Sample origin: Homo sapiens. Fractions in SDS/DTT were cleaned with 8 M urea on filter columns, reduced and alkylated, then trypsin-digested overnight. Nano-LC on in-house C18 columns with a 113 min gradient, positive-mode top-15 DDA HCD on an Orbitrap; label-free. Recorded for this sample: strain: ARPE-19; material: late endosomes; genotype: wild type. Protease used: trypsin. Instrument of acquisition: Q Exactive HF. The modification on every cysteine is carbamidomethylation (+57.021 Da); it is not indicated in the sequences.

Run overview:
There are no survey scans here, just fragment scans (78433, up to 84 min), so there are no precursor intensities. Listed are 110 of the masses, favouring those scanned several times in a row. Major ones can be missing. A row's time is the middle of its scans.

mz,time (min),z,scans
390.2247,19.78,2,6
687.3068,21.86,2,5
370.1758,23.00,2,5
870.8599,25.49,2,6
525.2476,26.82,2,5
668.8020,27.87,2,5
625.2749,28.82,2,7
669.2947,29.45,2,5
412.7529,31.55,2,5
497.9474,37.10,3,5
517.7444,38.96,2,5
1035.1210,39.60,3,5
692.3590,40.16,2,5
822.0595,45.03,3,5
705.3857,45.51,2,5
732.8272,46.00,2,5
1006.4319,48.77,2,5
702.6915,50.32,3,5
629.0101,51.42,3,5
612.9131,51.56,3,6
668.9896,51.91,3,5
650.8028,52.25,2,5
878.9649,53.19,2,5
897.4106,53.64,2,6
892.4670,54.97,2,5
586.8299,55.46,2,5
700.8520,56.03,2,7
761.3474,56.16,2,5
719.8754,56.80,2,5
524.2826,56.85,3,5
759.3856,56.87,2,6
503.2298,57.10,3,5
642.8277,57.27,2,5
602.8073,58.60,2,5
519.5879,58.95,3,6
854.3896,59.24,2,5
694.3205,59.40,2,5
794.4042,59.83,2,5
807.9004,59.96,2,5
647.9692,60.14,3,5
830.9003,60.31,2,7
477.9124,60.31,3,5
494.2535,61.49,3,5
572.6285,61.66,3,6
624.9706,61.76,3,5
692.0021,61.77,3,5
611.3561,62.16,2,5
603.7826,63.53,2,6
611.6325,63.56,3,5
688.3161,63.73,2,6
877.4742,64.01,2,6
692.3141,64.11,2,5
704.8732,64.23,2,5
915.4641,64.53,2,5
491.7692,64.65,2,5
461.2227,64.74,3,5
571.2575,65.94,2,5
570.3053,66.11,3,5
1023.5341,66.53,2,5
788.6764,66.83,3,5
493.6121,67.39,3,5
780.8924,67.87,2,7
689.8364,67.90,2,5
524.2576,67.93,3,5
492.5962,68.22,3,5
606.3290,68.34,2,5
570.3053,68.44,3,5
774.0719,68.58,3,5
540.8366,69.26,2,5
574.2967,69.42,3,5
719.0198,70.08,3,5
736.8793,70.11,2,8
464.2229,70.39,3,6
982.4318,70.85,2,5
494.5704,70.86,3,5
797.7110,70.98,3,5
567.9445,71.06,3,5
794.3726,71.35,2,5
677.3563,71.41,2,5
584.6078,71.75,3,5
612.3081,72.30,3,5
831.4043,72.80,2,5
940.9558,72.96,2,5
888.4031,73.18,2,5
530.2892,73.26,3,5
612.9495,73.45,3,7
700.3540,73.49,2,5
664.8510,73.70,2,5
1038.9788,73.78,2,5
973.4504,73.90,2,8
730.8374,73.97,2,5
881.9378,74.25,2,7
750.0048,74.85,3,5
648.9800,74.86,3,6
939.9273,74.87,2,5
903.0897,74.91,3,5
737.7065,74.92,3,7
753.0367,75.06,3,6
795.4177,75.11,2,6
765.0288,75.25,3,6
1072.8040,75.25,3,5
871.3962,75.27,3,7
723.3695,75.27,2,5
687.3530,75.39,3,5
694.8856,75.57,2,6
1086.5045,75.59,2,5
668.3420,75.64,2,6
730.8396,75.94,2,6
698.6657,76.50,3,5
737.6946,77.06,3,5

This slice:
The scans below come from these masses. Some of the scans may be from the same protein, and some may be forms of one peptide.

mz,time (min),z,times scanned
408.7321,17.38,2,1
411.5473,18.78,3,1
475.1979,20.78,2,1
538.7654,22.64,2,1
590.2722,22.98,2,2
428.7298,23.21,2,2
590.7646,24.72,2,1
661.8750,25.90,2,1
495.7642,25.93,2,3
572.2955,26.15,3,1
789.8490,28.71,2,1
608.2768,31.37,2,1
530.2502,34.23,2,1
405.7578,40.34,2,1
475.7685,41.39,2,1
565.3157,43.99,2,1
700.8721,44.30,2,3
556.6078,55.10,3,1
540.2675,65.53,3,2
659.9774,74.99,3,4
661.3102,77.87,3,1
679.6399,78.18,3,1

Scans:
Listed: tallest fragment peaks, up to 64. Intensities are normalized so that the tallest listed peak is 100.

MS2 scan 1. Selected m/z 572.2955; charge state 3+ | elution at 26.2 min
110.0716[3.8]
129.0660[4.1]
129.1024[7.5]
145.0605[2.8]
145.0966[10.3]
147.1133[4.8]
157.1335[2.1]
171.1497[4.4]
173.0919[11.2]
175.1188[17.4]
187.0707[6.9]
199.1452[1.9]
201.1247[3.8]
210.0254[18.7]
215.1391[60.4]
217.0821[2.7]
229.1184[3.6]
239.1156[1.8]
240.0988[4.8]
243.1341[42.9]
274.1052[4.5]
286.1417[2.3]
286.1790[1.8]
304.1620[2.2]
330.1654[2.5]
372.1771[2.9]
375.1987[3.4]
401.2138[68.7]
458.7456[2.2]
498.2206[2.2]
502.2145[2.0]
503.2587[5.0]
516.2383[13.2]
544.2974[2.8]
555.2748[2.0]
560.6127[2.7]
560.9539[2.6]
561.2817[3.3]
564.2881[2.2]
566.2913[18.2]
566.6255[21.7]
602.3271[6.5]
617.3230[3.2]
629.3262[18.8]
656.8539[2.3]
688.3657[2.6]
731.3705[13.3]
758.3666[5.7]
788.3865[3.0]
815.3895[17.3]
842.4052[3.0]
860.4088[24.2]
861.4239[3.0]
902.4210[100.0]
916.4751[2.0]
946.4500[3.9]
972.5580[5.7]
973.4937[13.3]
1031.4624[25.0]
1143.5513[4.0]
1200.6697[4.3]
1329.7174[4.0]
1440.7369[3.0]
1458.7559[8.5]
Match: QQEELDRKAAELER
Conf.: 99%
Protein: Secretory carrier-associated membrane protein 2 (SCAMP2, O15127)
Explained peaks: 175.12 -> y1+, 239.12 -> b2-H2O+, 240.10 -> b2-NH3+, 304.16 -> y2+, 544.30 -> y9++, 566.29 -> p-H2O+++, 566.63 -> p-NH3+++, 617.32 -> y5+, 688.37 -> y6+, 972.56 -> y8+, 1200.67 -> y10+, 1329.72 -> y11+, 1440.74 -> y12-H2O+, 1458.76 -> y12+
Looks chimeric with: IESGELDPER, 2+, precursor 572.78. Ions: 243.13 -> b2+, 330.17 -> b3+, 401.21 -> y3+, 516.24 -> y4+, 629.33 -> y5+, 758.37 -> y6+, 815.39 -> y7+, 902.42 -> y8+, 1031.46 -> y9+

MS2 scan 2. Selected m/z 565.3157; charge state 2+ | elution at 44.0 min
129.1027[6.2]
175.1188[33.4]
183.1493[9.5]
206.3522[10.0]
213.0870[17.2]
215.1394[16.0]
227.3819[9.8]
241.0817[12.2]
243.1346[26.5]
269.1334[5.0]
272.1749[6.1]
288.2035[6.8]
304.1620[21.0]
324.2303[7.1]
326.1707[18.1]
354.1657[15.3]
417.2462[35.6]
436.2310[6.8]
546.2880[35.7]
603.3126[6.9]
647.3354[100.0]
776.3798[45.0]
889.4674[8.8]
Match: KKPTEEEIR
Conf.: 98%
Protein: tRNA endonuclease ANKZF1 (ANKZF1, Q9H8Y5)
Explained peaks: 175.12 -> y1+, 288.20 -> y2+, 417.25 -> y3+, 546.29 -> y4+, 776.38 -> y6+

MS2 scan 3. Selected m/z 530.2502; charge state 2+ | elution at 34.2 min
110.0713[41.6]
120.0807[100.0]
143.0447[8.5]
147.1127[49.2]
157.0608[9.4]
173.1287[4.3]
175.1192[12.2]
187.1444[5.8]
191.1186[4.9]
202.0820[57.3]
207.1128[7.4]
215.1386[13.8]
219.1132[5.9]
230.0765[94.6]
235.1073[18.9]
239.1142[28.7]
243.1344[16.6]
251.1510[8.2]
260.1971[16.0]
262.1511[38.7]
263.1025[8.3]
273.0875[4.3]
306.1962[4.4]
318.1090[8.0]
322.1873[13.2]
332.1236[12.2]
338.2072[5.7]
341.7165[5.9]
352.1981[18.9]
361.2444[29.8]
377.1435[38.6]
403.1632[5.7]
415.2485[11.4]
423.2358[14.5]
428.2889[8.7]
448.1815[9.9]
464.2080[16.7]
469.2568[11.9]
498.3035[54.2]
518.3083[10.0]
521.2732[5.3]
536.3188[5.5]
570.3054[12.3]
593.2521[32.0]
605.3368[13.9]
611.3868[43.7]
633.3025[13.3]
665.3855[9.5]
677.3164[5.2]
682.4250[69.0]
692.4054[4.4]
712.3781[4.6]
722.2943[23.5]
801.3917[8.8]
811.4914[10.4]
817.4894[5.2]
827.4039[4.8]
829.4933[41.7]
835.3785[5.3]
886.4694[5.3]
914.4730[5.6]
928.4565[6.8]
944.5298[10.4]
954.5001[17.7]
Match: (pyro)-QILEESDSR
Conf.: 90%
Protein: Proton-coupled zinc antiporter SLC30A5 (SLC30A5, Q8TAD4)
Explained peaks: 175.12 -> y1+, 207.11 -> b2-H2O+, 262.15 -> y2+, 338.21 -> b3+, 464.21 -> y4+, 593.25 -> y5+, 722.29 -> y6+, 835.38 -> y7+
Looks chimeric with: NDFAIHTLK, 2+, precursor 529.78. Ions: 147.11 -> y1+, 230.08 -> b2+, 260.20 -> y2+, 361.24 -> y3+, 377.14 -> b3+, 448.18 -> b4+, 498.30 -> y4+, 611.39 -> y5+, 682.43 -> y6+, 829.49 -> y7+

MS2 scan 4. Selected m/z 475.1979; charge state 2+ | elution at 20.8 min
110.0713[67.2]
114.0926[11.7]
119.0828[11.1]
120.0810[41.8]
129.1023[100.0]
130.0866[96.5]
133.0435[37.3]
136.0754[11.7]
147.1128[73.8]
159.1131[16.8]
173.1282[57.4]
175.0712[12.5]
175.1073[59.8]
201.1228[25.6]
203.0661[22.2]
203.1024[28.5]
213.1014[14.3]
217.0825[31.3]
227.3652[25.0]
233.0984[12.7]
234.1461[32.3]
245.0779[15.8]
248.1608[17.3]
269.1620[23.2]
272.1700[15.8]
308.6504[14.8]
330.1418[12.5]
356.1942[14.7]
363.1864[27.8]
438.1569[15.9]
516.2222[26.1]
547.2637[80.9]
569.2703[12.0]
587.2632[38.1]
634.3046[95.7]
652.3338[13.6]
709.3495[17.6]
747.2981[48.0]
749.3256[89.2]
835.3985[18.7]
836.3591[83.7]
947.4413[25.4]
Match: TTCACSHL
Conf.: 90%
Protein: Adhesion G protein-coupled receptor L2 (ADGRL2, O95490) (or a close relative)
Explained peaks: 110.07 -> imm. H, 114.09 -> y1-H2O+, 133.04 -> imm. C(cam), 175.11 -> a2+, 203.10 -> b2+, 269.16 -> y2+, 356.19 -> y3+, 516.22 -> y4+, 587.26 -> y5+, 747.30 -> y6+

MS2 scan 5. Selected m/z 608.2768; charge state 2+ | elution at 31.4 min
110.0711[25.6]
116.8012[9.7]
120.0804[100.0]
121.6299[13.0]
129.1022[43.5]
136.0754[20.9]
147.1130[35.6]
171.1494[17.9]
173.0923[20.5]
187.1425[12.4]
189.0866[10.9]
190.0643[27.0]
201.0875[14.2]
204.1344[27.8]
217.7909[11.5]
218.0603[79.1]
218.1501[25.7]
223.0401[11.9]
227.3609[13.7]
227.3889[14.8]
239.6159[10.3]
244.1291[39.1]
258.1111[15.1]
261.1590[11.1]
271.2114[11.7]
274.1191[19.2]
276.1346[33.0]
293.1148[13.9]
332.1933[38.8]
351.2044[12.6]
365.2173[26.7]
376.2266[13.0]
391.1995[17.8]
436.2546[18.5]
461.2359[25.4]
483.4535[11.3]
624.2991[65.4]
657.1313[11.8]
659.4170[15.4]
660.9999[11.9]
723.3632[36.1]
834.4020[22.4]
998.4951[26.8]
Match: GCFQVYEQGK
Conf.: 99%
Protein: Activin receptor type-1 (ACVR1, Q04771)
Explained peaks: 120.08 -> imm. F, 129.10 -> y1-H2O+, 136.08 -> imm. Y, 147.11 -> y1+, 190.06 -> a2+, 204.13 -> y2+, 218.06 -> b2+, 258.11 -> internal-EQ, 276.13 -> internal-FQ, 293.11 -> internal-YE, 332.19 -> y3+, 391.20 -> internal-QVY, 461.24 -> y4+, 624.30 -> y5+, 723.36 -> y6+, 834.40 -> y7-NH3+, 998.50 -> y8+

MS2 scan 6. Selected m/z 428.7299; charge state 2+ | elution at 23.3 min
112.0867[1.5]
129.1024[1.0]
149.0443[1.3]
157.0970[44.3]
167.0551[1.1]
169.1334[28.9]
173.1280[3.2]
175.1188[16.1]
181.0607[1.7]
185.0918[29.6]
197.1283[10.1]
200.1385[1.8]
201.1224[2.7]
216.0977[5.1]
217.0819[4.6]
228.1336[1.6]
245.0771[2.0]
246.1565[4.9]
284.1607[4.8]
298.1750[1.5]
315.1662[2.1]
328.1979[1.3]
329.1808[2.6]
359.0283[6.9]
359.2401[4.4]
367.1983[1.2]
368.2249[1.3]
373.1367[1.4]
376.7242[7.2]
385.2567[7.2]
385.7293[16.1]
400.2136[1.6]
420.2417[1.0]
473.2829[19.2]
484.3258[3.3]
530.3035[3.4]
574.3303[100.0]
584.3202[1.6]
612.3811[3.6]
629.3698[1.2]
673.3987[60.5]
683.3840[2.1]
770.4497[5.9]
Match: DEQVPIR
Conf.: 90%
Protein: Solute carrier family 52, riboflavin transporter, member 2 (SLC52A2, Q9HAB3)
Explained peaks: 112.09 -> imm. R-NH3, 175.12 -> y1+, 217.08 -> a2+, 245.08 -> b2+, 368.22 -> y3-NH3+, 373.14 -> b3+, 385.26 -> y3+, 484.33 -> y4+, 612.38 -> y5+
Looks chimeric with: SPVTNIAR, 2+, precursor 429.25. Ions: 185.09 -> b2+, 246.16 -> y2+, 284.16 -> b3+, 359.24 -> y3+, 473.28 -> y4+, 574.33 -> y5+, 673.40 -> y6+, 770.45 -> y7+

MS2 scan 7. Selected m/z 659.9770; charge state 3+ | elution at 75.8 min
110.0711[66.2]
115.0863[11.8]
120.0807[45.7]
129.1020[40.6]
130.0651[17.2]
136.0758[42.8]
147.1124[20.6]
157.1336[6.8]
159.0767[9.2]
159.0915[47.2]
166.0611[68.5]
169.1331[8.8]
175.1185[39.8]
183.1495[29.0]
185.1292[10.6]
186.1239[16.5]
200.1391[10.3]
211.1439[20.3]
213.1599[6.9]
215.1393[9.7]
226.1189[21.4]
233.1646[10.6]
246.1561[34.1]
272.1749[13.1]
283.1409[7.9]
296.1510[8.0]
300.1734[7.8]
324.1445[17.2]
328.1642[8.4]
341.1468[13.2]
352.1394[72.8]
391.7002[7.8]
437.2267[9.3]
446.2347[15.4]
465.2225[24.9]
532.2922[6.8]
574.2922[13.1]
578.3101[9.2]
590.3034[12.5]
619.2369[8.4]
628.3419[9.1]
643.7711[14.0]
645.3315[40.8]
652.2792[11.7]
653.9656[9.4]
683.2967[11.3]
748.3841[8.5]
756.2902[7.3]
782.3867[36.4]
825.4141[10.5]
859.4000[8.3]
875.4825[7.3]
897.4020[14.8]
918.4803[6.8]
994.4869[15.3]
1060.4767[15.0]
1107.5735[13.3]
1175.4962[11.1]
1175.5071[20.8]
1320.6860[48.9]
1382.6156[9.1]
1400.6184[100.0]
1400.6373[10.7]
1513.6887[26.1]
Match: (fo)-HWILPQDYDHAQAEAR
Conf.: 90%
Protein: Reticulocalbin-1 (RCN1, Q15293)
Explained peaks: 110.07 -> imm. H, 136.08 -> imm. Y, 159.09 -> imm. W, 166.06 -> b1+, 175.12 -> y1+, 183.15 -> internal-LP-CO, 211.14 -> internal-LP, 226.12 -> internal-PQ, 246.16 -> y2+, 324.14 -> a2+, 341.15 -> internal-PQD, 352.14 -> b2+, 391.70 -> y7++, 437.23 -> a3+, 446.23 -> y4+, 465.22 -> b3+, 574.29 -> y5+, 578.31 -> b4+, 619.24 -> internal-PQDYD, 643.77 -> y11-NH3++, 645.33 -> y6+, 652.28 -> y11++, 653.97 -> p-H2O+++, 756.29 -> internal-PQDYDH, 782.39 -> y7+, 1060.48 -> y9+, 1175.51 -> y10+, 1382.62 -> y12-H2O+, 1400.62 -> y12+, 1513.69 -> y13+

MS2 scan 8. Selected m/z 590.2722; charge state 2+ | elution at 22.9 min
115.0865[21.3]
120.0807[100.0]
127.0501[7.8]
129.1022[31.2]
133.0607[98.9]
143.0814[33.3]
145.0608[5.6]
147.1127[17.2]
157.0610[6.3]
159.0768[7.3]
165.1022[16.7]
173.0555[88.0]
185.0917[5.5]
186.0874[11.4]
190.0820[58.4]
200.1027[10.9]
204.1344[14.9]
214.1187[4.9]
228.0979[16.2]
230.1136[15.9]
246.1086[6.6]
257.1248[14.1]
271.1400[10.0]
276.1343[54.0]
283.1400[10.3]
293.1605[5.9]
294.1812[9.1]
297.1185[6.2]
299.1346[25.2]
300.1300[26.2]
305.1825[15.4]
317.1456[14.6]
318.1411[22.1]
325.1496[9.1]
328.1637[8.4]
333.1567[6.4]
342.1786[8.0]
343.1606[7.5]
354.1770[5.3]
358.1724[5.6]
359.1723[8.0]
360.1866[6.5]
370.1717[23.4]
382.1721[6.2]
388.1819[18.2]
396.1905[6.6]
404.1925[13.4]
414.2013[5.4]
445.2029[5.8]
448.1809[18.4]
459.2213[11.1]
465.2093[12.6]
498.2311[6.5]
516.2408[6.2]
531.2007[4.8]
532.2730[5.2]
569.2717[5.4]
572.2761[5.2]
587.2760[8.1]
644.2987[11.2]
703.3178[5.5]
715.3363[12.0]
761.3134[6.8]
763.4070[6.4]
Match: AASSAAQGAFQGN
Conf.: 99%
Protein: Secretory carrier-associated membrane protein 2 (SCAMP2, O15127)
Explained peaks: 115.09 -> a2+, 120.08 -> imm. F, 133.06 -> y1+, 143.08 -> b2+, 159.08 -> internal-AS, 173.06 -> y2-NH3+, 186.09 -> internal-QG, 190.08 -> y2+, 200.10 -> internal-AQ, 228.10 -> internal-ASS-H2O, 230.11 -> b3+, 246.11 -> internal-ASS, 257.12 -> internal-AQG, 271.14 -> internal-AAQ, 276.13 -> internal-FQ, 299.13 -> b4-H2O+, 300.13 -> y3-H2O+, 317.15 -> b4+, 318.14 -> y3+, 328.16 -> internal-AAQG, 333.16 -> internal-FQG, 358.17 -> internal-SAAQ, 360.19 -> a5+, 370.17 -> b5-H2O+, 388.18 -> b5+, 404.19 -> internal-QGAF, 448.18 -> y4-NH3+, 459.22 -> b6+, 465.21 -> y4+, 569.27 -> b7-H2O+, 587.28 -> b7+, 644.30 -> b8+, 715.34 -> b9+

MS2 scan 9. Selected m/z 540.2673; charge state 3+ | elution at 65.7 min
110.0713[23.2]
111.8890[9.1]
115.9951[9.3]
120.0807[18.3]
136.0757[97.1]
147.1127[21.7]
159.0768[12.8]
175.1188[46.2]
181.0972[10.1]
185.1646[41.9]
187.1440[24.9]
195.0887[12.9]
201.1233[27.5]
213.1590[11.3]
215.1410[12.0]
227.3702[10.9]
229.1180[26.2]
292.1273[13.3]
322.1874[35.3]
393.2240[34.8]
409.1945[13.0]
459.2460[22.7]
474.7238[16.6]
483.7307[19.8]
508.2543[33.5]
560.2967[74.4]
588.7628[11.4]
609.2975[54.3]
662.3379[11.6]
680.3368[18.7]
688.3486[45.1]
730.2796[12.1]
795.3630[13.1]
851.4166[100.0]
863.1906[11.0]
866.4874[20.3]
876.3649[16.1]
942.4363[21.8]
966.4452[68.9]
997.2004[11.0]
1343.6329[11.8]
Match: unassigned
Seems to contain ions of: VIGHYAGEDATDAFR, 3+, precursor 541.26. Ions: 175.12 -> y1+, 213.16 -> b2+, 322.19 -> y2+, 393.22 -> y3+, 508.25 -> y4+, 609.30 -> y5+, 680.34 -> y6+, 795.36 -> y7+, 942.44 -> b9+

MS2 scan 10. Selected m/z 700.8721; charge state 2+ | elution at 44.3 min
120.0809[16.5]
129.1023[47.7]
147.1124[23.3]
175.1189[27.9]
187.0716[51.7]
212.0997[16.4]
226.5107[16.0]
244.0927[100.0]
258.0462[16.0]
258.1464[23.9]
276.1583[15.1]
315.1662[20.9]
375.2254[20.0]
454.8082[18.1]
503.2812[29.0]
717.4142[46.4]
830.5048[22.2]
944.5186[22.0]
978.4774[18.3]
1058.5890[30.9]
Match: DAGVNNLTIQVEK
Conf.: 99%
Protein: Proton-coupled zinc antiporter SLC30A5 (SLC30A5, Q8TAD4)
Explained peaks: 129.10 -> y1-H2O+, 147.11 -> y1+, 187.07 -> b2+, 244.09 -> b3+, 258.15 -> y2-H2O+, 276.16 -> y2+, 375.23 -> y3+, 503.28 -> y4+, 717.41 -> y6+, 830.50 -> y7+, 1058.59 -> y9+

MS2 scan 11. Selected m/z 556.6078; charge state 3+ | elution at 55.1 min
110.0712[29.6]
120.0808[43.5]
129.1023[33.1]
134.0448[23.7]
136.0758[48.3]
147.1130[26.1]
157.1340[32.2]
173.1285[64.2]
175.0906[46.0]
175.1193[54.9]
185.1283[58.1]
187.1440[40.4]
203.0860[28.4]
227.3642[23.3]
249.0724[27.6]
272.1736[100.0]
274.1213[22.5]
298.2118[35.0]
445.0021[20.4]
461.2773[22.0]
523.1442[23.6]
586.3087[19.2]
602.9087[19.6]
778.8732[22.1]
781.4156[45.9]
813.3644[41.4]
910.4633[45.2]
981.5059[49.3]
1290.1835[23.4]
Match: unknown

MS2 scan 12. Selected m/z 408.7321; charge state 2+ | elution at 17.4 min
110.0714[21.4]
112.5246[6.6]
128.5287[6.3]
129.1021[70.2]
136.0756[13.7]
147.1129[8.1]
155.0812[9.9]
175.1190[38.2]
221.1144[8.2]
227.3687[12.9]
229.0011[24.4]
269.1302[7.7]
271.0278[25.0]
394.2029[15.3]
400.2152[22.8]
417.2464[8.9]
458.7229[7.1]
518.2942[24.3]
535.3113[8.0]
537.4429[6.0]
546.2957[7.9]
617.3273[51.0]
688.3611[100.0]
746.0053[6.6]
Compared with scan 1, the neutral mass is about 898.42 Da lighter. The peaks in common include scan 1's y1+, y5+ and y6+.
Match: KAAELER
Conf.: 99%
Protein: Secretory carrier-associated membrane protein 2 (SCAMP2, O15127)
Explained peaks: 175.12 -> y1+, 400.22 -> b4+, 417.25 -> y3+, 546.30 -> y4+, 617.33 -> y5+, 688.36 -> y6+

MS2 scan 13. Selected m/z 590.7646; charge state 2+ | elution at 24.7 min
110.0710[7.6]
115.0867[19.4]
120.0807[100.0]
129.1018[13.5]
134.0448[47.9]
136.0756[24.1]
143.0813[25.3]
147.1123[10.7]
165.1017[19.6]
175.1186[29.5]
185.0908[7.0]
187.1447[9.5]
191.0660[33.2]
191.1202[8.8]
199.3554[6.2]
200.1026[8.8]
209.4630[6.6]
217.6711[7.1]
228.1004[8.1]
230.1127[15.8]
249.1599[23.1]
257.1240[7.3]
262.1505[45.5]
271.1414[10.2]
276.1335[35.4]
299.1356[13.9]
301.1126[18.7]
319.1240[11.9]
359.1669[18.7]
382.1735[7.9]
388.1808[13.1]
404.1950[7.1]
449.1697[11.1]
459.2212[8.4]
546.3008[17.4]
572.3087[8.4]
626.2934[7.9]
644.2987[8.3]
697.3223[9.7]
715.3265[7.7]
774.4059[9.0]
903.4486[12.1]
Relative to scan 8, the neutral mass is about 0.98 Da heavier. The peaks in common include scan 8's b2+, b3+, b5+, b6+ and b8+. Shifted by that mass: that scan's y1+ to 134.04, y2+ to 191.07, y3+ to 319.12.
Match: AASSAAQGAFQGN(deam)
Conf.: 98%
Protein: Secretory carrier-associated membrane protein 2 (SCAMP2, O15127)
Explained peaks: 115.09 -> a2+, 120.08 -> imm. F, 134.04 -> y1+, 143.08 -> b2+, 191.07 -> y2+, 200.10 -> internal-AQ, 230.11 -> b3+, 257.12 -> internal-AQG, 271.14 -> internal-AAQ, 276.13 -> internal-FQ, 299.14 -> b4-H2O+, 301.11 -> y3-H2O+, 319.12 -> y3+, 388.18 -> b5+, 404.20 -> internal-QGAF, 449.17 -> y4-NH3+, 459.22 -> b6+, 626.29 -> b8-H2O+, 644.30 -> b8+, 697.32 -> b9-H2O+

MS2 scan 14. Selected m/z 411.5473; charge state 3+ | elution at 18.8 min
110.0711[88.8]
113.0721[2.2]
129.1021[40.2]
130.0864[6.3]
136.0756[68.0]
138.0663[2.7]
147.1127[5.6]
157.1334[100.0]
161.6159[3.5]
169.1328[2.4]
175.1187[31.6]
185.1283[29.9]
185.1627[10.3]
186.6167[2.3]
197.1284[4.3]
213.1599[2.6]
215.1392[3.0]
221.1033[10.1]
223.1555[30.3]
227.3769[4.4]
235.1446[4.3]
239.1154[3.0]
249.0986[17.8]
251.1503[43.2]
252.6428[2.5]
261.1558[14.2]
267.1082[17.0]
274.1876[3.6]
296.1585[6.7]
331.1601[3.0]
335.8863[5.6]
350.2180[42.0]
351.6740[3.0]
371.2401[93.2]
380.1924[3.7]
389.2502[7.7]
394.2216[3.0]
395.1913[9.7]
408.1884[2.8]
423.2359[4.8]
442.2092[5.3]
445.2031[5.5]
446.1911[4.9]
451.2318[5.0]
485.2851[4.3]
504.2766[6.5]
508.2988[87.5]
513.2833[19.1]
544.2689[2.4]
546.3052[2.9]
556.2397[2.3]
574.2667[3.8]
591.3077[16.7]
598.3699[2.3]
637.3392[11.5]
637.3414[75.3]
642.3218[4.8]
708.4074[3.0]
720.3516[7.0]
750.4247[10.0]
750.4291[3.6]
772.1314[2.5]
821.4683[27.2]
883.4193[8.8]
Match: HLVYESDKNK
Conf.: 99%
Protein: Reticulocalbin-1 (RCN1, Q15293)
Explained peaks: 110.07 -> imm. H, 129.10 -> y1-H2O+, 130.09 -> y1-NH3+, 136.08 -> imm. Y, 147.11 -> y1+, 186.62 -> y3-NH3++, 223.16 -> a2+, 251.15 -> b2+, 252.64 -> y4++, 261.16 -> y2+, 296.16 -> y5++, 331.16 -> internal-SDK, 350.22 -> b3+, 351.67 -> y6-H2O++, 371.24 -> y3-H2O+, 389.25 -> y3+, 442.21 -> y7++, 445.20 -> internal-SDKN, 485.29 -> a4+, 504.28 -> y4+, 513.28 -> b4+, 591.31 -> y5+, 642.32 -> b5+, 720.35 -> y6+, 883.42 -> y7+

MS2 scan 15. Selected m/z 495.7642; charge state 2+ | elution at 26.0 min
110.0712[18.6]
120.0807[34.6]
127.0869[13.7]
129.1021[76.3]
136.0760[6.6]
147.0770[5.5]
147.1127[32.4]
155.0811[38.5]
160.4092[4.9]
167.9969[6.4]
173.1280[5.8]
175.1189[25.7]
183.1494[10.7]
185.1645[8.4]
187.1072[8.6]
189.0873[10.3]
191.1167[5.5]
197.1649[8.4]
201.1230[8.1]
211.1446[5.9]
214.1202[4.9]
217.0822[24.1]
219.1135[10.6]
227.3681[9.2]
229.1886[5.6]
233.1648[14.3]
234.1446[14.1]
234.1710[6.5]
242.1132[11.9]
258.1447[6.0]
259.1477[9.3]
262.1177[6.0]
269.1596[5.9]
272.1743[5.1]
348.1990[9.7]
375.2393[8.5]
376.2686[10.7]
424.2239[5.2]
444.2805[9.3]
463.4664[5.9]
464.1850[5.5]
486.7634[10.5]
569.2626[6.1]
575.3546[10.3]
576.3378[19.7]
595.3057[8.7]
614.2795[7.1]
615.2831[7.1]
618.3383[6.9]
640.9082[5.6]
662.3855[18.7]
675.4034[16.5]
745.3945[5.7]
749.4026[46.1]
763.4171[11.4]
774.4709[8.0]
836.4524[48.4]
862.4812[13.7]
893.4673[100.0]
Match: PGSSSSLSLR
Conf.: 99%
Protein: Battenin (CLN3, Q13286)
Explained peaks: 127.09 -> a2+, 155.08 -> b2+, 175.12 -> y1+, 214.12 -> a3+, 242.11 -> b3+, 375.24 -> y3+, 486.76 -> p-H2O++, 575.35 -> y5+, 662.39 -> y6+, 749.40 -> y7+, 836.45 -> y8+, 893.47 -> y9+

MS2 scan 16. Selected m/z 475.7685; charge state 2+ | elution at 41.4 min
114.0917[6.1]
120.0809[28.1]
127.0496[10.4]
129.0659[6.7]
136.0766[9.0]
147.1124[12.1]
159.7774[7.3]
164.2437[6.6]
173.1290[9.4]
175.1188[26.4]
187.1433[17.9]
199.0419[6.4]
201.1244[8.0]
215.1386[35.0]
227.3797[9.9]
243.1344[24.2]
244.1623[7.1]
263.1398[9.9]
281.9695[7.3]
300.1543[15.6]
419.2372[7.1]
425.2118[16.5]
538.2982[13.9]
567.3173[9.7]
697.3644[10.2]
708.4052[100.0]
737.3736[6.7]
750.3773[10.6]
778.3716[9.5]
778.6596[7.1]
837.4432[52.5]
Match: IEGLISYR
Conf.: 99%
Protein: Proton-coupled zinc antiporter SLC30A5 (SLC30A5, Q8TAD4)
Explained peaks: 136.08 -> imm. Y, 173.13 -> internal-IS-CO, 175.12 -> y1+, 201.12 -> internal-IS, 215.14 -> a2+, 243.13 -> b2+, 300.15 -> b3+, 425.21 -> y3+, 538.30 -> y4+, 708.41 -> y6+, 837.44 -> y7+

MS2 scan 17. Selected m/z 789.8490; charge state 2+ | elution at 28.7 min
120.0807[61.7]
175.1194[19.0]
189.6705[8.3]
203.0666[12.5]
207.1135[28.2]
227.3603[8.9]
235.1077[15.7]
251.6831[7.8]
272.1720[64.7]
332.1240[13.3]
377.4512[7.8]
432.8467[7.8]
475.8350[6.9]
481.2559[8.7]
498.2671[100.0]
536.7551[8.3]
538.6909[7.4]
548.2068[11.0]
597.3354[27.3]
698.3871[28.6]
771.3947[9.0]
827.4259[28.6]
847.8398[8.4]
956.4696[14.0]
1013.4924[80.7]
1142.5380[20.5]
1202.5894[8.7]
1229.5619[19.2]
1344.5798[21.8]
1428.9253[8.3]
Match: FSDSEGEETVPEPR
Conf.: 99%
Protein: Battenin (CLN3, Q13286)
Explained peaks: 120.08 -> imm. F, 175.12 -> y1+, 203.07 -> internal-SD, 207.11 -> a2+, 235.11 -> b2+, 272.17 -> y2+, 332.12 -> b3-H2O+, 498.27 -> y4+, 597.34 -> y5+, 698.39 -> y6+, 827.43 -> y7+, 956.47 -> y8+, 1013.49 -> y9+, 1142.54 -> y10+, 1229.56 -> y11+

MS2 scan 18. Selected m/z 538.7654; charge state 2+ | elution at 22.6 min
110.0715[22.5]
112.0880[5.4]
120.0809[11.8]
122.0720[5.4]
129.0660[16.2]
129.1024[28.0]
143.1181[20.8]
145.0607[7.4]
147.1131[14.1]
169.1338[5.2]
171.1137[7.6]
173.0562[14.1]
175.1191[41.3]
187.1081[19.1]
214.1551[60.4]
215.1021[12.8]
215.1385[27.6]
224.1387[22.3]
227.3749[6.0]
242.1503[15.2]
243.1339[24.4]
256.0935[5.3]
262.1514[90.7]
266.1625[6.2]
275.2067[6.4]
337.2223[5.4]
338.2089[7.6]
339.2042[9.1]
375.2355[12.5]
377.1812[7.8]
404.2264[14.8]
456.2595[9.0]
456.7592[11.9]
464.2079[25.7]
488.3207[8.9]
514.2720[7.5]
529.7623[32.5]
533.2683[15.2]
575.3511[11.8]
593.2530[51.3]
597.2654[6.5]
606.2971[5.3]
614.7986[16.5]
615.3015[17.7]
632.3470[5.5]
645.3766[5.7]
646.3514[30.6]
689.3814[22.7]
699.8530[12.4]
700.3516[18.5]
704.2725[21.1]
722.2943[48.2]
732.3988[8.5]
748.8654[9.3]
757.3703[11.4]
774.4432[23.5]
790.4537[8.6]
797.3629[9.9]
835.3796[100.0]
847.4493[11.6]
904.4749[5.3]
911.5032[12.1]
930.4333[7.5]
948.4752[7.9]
Against scan 3, the neutral mass is about 17.03 Da heavier. Recurring here: that scan's y1+, y2+, y4+, y5+, y6+ and y7+.
Match: QILEESDSR
Conf.: 99%
Protein: Proton-coupled zinc antiporter SLC30A5 (SLC30A5, Q8TAD4)
Explained peaks: 112.09 -> imm. R-NH3, 175.12 -> y1+, 214.16 -> a2+, 215.14 -> internal-LE-CO, 224.14 -> b2-H2O+, 242.15 -> b2+, 243.13 -> internal-LE, 262.15 -> y2+, 337.22 -> b3-H2O+, 338.21 -> b3-NH3+, 377.18 -> y3+, 464.21 -> y4+, 529.76 -> p-H2O++, 593.25 -> y5+, 700.35 -> b6+, 722.29 -> y6+, 797.36 -> b7-H2O+, 835.38 -> y7+
Looks chimeric with: VDGLSDDHKIETQR, 3+, precursor 538.27. Ions: 215.10 -> b2+, 404.23 -> y3+, 533.27 -> y4+, 646.35 -> y5+, 774.44 -> y6+, 911.50 -> y7+

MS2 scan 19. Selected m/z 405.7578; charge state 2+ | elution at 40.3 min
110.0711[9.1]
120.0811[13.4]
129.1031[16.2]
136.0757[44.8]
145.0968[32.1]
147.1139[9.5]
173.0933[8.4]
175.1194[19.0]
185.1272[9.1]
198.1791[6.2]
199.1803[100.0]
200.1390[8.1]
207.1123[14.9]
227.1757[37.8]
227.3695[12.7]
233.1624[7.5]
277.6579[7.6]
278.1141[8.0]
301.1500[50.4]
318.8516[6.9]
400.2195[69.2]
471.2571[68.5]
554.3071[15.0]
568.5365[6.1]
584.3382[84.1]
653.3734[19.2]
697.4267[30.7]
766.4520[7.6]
Match: ILPGSPVK
Conf.: 90%
Protein: Spermatogenesis-associated protein 31H1 (SPATA31H1, Q68DN1)
Explained peaks: 129.10 -> y1-H2O+, 147.11 -> y1+, 199.18 -> a2+, 227.18 -> b2+, 584.34 -> y6+, 697.43 -> y7+

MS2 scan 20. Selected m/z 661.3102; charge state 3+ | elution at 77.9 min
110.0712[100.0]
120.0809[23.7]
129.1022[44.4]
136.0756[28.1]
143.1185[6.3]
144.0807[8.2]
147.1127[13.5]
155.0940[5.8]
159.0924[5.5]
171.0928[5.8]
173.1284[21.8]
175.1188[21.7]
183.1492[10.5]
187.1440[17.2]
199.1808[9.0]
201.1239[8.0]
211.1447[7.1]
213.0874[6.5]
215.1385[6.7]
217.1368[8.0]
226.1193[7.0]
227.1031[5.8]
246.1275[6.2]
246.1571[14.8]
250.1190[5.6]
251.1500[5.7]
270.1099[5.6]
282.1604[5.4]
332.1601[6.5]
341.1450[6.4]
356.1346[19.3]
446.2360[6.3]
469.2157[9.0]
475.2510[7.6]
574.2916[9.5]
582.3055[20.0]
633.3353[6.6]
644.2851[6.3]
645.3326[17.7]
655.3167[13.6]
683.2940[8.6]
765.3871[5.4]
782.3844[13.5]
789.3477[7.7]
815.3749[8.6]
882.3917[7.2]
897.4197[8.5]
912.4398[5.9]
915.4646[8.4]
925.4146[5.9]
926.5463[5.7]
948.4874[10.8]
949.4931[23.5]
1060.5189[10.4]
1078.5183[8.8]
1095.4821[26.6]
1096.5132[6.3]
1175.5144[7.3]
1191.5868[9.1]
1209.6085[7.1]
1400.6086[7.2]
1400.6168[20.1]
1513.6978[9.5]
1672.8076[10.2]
Compared with scan 7, the neutral mass is about 4.00 Da heavier. The peaks in common include scan 7's y2+, y4+, y5+, y6+, y7+, y10+, y12+ and y13+. Moved by the same mass: scan 7's b2+ to 356.13, b3+ to 469.22, b4+ to 582.31.
Match: HW(diox)ILPQDYDHAQAEAR
Conf.: 90%
Protein: Reticulocalbin-1 (RCN1, Q15293)
Explained peaks: 110.07 -> imm. H, 136.08 -> imm. Y, 159.09 -> imm. W, 175.12 -> y1+, 183.15 -> internal-LP-CO, 211.14 -> internal-LP, 226.12 -> internal-PQ, 246.16 -> y2+, 332.16 -> internal-W(diox)I, 341.15 -> internal-PQD, 356.13 -> b2+, 446.24 -> y4+, 469.22 -> b3+, 574.29 -> y5+, 582.31 -> b4+, 645.33 -> y6+, 655.32 -> p-H2O+++, 782.38 -> y7+, 897.42 -> y8+, 1175.51 -> y10+, 1400.62 -> y12+, 1513.70 -> y13+

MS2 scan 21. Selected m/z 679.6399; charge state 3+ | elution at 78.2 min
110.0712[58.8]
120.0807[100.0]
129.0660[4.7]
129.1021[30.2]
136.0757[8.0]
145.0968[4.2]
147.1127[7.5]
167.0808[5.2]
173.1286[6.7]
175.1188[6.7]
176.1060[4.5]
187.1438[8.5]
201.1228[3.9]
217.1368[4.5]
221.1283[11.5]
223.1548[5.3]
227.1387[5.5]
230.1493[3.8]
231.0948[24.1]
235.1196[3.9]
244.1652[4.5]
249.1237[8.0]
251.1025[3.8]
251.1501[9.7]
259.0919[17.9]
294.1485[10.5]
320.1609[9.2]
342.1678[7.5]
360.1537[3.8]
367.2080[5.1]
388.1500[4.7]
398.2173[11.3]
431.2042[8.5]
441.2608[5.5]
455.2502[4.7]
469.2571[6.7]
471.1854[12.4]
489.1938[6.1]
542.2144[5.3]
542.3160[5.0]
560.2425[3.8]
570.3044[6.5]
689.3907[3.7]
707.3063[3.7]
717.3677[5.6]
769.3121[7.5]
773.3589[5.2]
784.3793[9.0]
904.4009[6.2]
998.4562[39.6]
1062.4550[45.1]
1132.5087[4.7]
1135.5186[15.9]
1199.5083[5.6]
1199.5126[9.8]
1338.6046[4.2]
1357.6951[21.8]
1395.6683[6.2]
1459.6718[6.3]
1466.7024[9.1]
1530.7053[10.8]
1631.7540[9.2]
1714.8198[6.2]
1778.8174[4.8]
Match: EEFTAFLHPEEFEHM(ox)K
Conf.: 99%
Protein: Reticulocalbin-1 (RCN1, Q15293)
Explained peaks: 110.07 -> imm. H, 120.08 -> imm. F, 129.10 -> y1-H2O+, 147.11 -> y1+, 221.13 -> internal-FT-CO, 223.15 -> internal-LH-CO, 230.15 -> y2-CH4SO+, 231.09 -> a2+, 235.12 -> internal-HP, 249.12 -> internal-FT, 251.15 -> internal-LH, 259.09 -> b2+, 294.15 -> y2+, 320.16 -> internal-FTA, 367.21 -> y3-CH4SO+, 388.15 -> b3-H2O+, 398.22 -> internal-FLH, 431.20 -> y3+, 469.26 -> internal-AFLH, 489.19 -> b4-H2O+, 560.24 -> y4+, 707.31 -> y5+, 769.31 -> internal-PEEFEH, 998.46 -> y8-CH4SO+, 1062.46 -> y8+, 1135.52 -> y9-CH4SO+, 1199.51 -> y9+, 1395.67 -> y11-CH4SO+, 1459.67 -> y11+, 1466.70 -> y12-CH4SO+, 1530.71 -> y12+, 1631.75 -> y13+, 1714.82 -> y14-CH4SO+, 1778.82 -> y14+

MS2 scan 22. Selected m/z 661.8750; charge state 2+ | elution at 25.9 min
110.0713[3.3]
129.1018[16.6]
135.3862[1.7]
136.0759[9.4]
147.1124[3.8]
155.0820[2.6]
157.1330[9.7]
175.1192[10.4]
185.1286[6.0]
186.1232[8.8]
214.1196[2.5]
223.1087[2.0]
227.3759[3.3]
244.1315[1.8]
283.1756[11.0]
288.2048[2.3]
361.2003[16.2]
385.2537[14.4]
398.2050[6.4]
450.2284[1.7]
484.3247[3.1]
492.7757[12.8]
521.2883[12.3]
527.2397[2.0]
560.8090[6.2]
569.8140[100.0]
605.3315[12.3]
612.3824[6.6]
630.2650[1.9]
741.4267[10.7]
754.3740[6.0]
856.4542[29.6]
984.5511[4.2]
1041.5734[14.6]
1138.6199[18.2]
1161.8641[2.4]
Relative to scan 6, this peptide measures about 466.29 Da heavier. Recurring here: that scan's y1+, y3+, y4+ and y5+.
Match: LAPGKDEQVPIR
Conf.: 99%
Protein: Solute carrier family 52, riboflavin transporter, member 2 (SLC52A2, Q9HAB3)
Explained peaks: 155.08 -> internal-PG, 157.13 -> a2+, 175.12 -> y1+, 185.13 -> b2+, 186.12 -> internal-GK, 244.13 -> internal-KD, 283.18 -> internal-PGK, 288.20 -> y2+, 385.25 -> y3+, 398.21 -> internal-PGKD, 484.32 -> y4+, 492.78 -> y8++, 521.29 -> y9++, 560.81 -> y10-H2O++, 569.81 -> y10++, 605.33 -> y11++, 612.38 -> y5+, 741.43 -> y6+, 856.45 -> y7+, 984.55 -> y8+, 1041.57 -> y9+, 1138.62 -> y10+

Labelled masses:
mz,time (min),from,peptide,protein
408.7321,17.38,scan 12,KAAELER,SCAMP2
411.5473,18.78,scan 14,HLVYESDKNK,RCN1
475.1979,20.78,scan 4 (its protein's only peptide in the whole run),TTCACSHL,ADGRL2 (or a close relative) (rests on one peptide)
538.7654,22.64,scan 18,QILEESDSR,SLC30A5
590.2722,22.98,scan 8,AASSAAQGAFQGN,SCAMP2
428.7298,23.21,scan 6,DEQVPIR,SLC52A2
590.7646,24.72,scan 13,AASSAAQGAFQGN(deam),SCAMP2
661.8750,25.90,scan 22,LAPGKDEQVPIR,SLC52A2
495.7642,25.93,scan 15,PGSSSSLSLR,CLN3
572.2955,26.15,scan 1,QQEELDRKAAELER,SCAMP2
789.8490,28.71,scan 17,FSDSEGEETVPEPR,CLN3
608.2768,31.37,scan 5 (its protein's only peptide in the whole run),GCFQVYEQGK,ACVR1 (rests on one peptide)
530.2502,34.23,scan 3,(pyro)-QILEESDSR,SLC30A5
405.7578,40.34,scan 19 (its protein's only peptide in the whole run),ILPGSPVK,SPATA31H1 (rests on one peptide)
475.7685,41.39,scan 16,IEGLISYR,SLC30A5
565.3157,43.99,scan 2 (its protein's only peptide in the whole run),KKPTEEEIR,ANKZF1 (rests on one peptide)
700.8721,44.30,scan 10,DAGVNNLTIQVEK,SLC30A5
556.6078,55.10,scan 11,unlabelled,-
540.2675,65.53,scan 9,unlabelled,-
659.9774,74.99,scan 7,(fo)-HWILPQDYDHAQAEAR,RCN1
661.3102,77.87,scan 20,HW(diox)ILPQDYDHAQAEAR,RCN1
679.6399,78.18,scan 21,EEFTAFLHPEEFEHM(ox)K,RCN1

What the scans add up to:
- Scans 1, 8, 12 and 13: 3 peptides of Secretory carrier-associated membrane protein 2 (SCAMP2, O15127). These scans cover residues 88-101 and 317-329 of its 329 residues.
- Scans 3, 10, 16 and 18: 3 peptides of Proton-coupled zinc antiporter SLC30A5 (SLC30A5, Q8TAD4). These scans cover residues 409-417, 670-677 and 716-728 of its 765 residues.
- Scans 6 and 22: 2 peptides of Solute carrier family 52, riboflavin transporter, member 2 (SLC52A2, Q9HAB3). These scans cover residues 71-82 of its 445 residues.
- Scans 7, 14, 20 and 21: 3 peptides of Reticulocalbin-1 (RCN1, Q15293). These scans cover residues 189-204 and 271-296 of its 331 residues.
- Scans 15 and 17: 2 peptides of Battenin (CLN3, Q13286). These scans cover residues 11-24 and 263-272 of its 438 residues.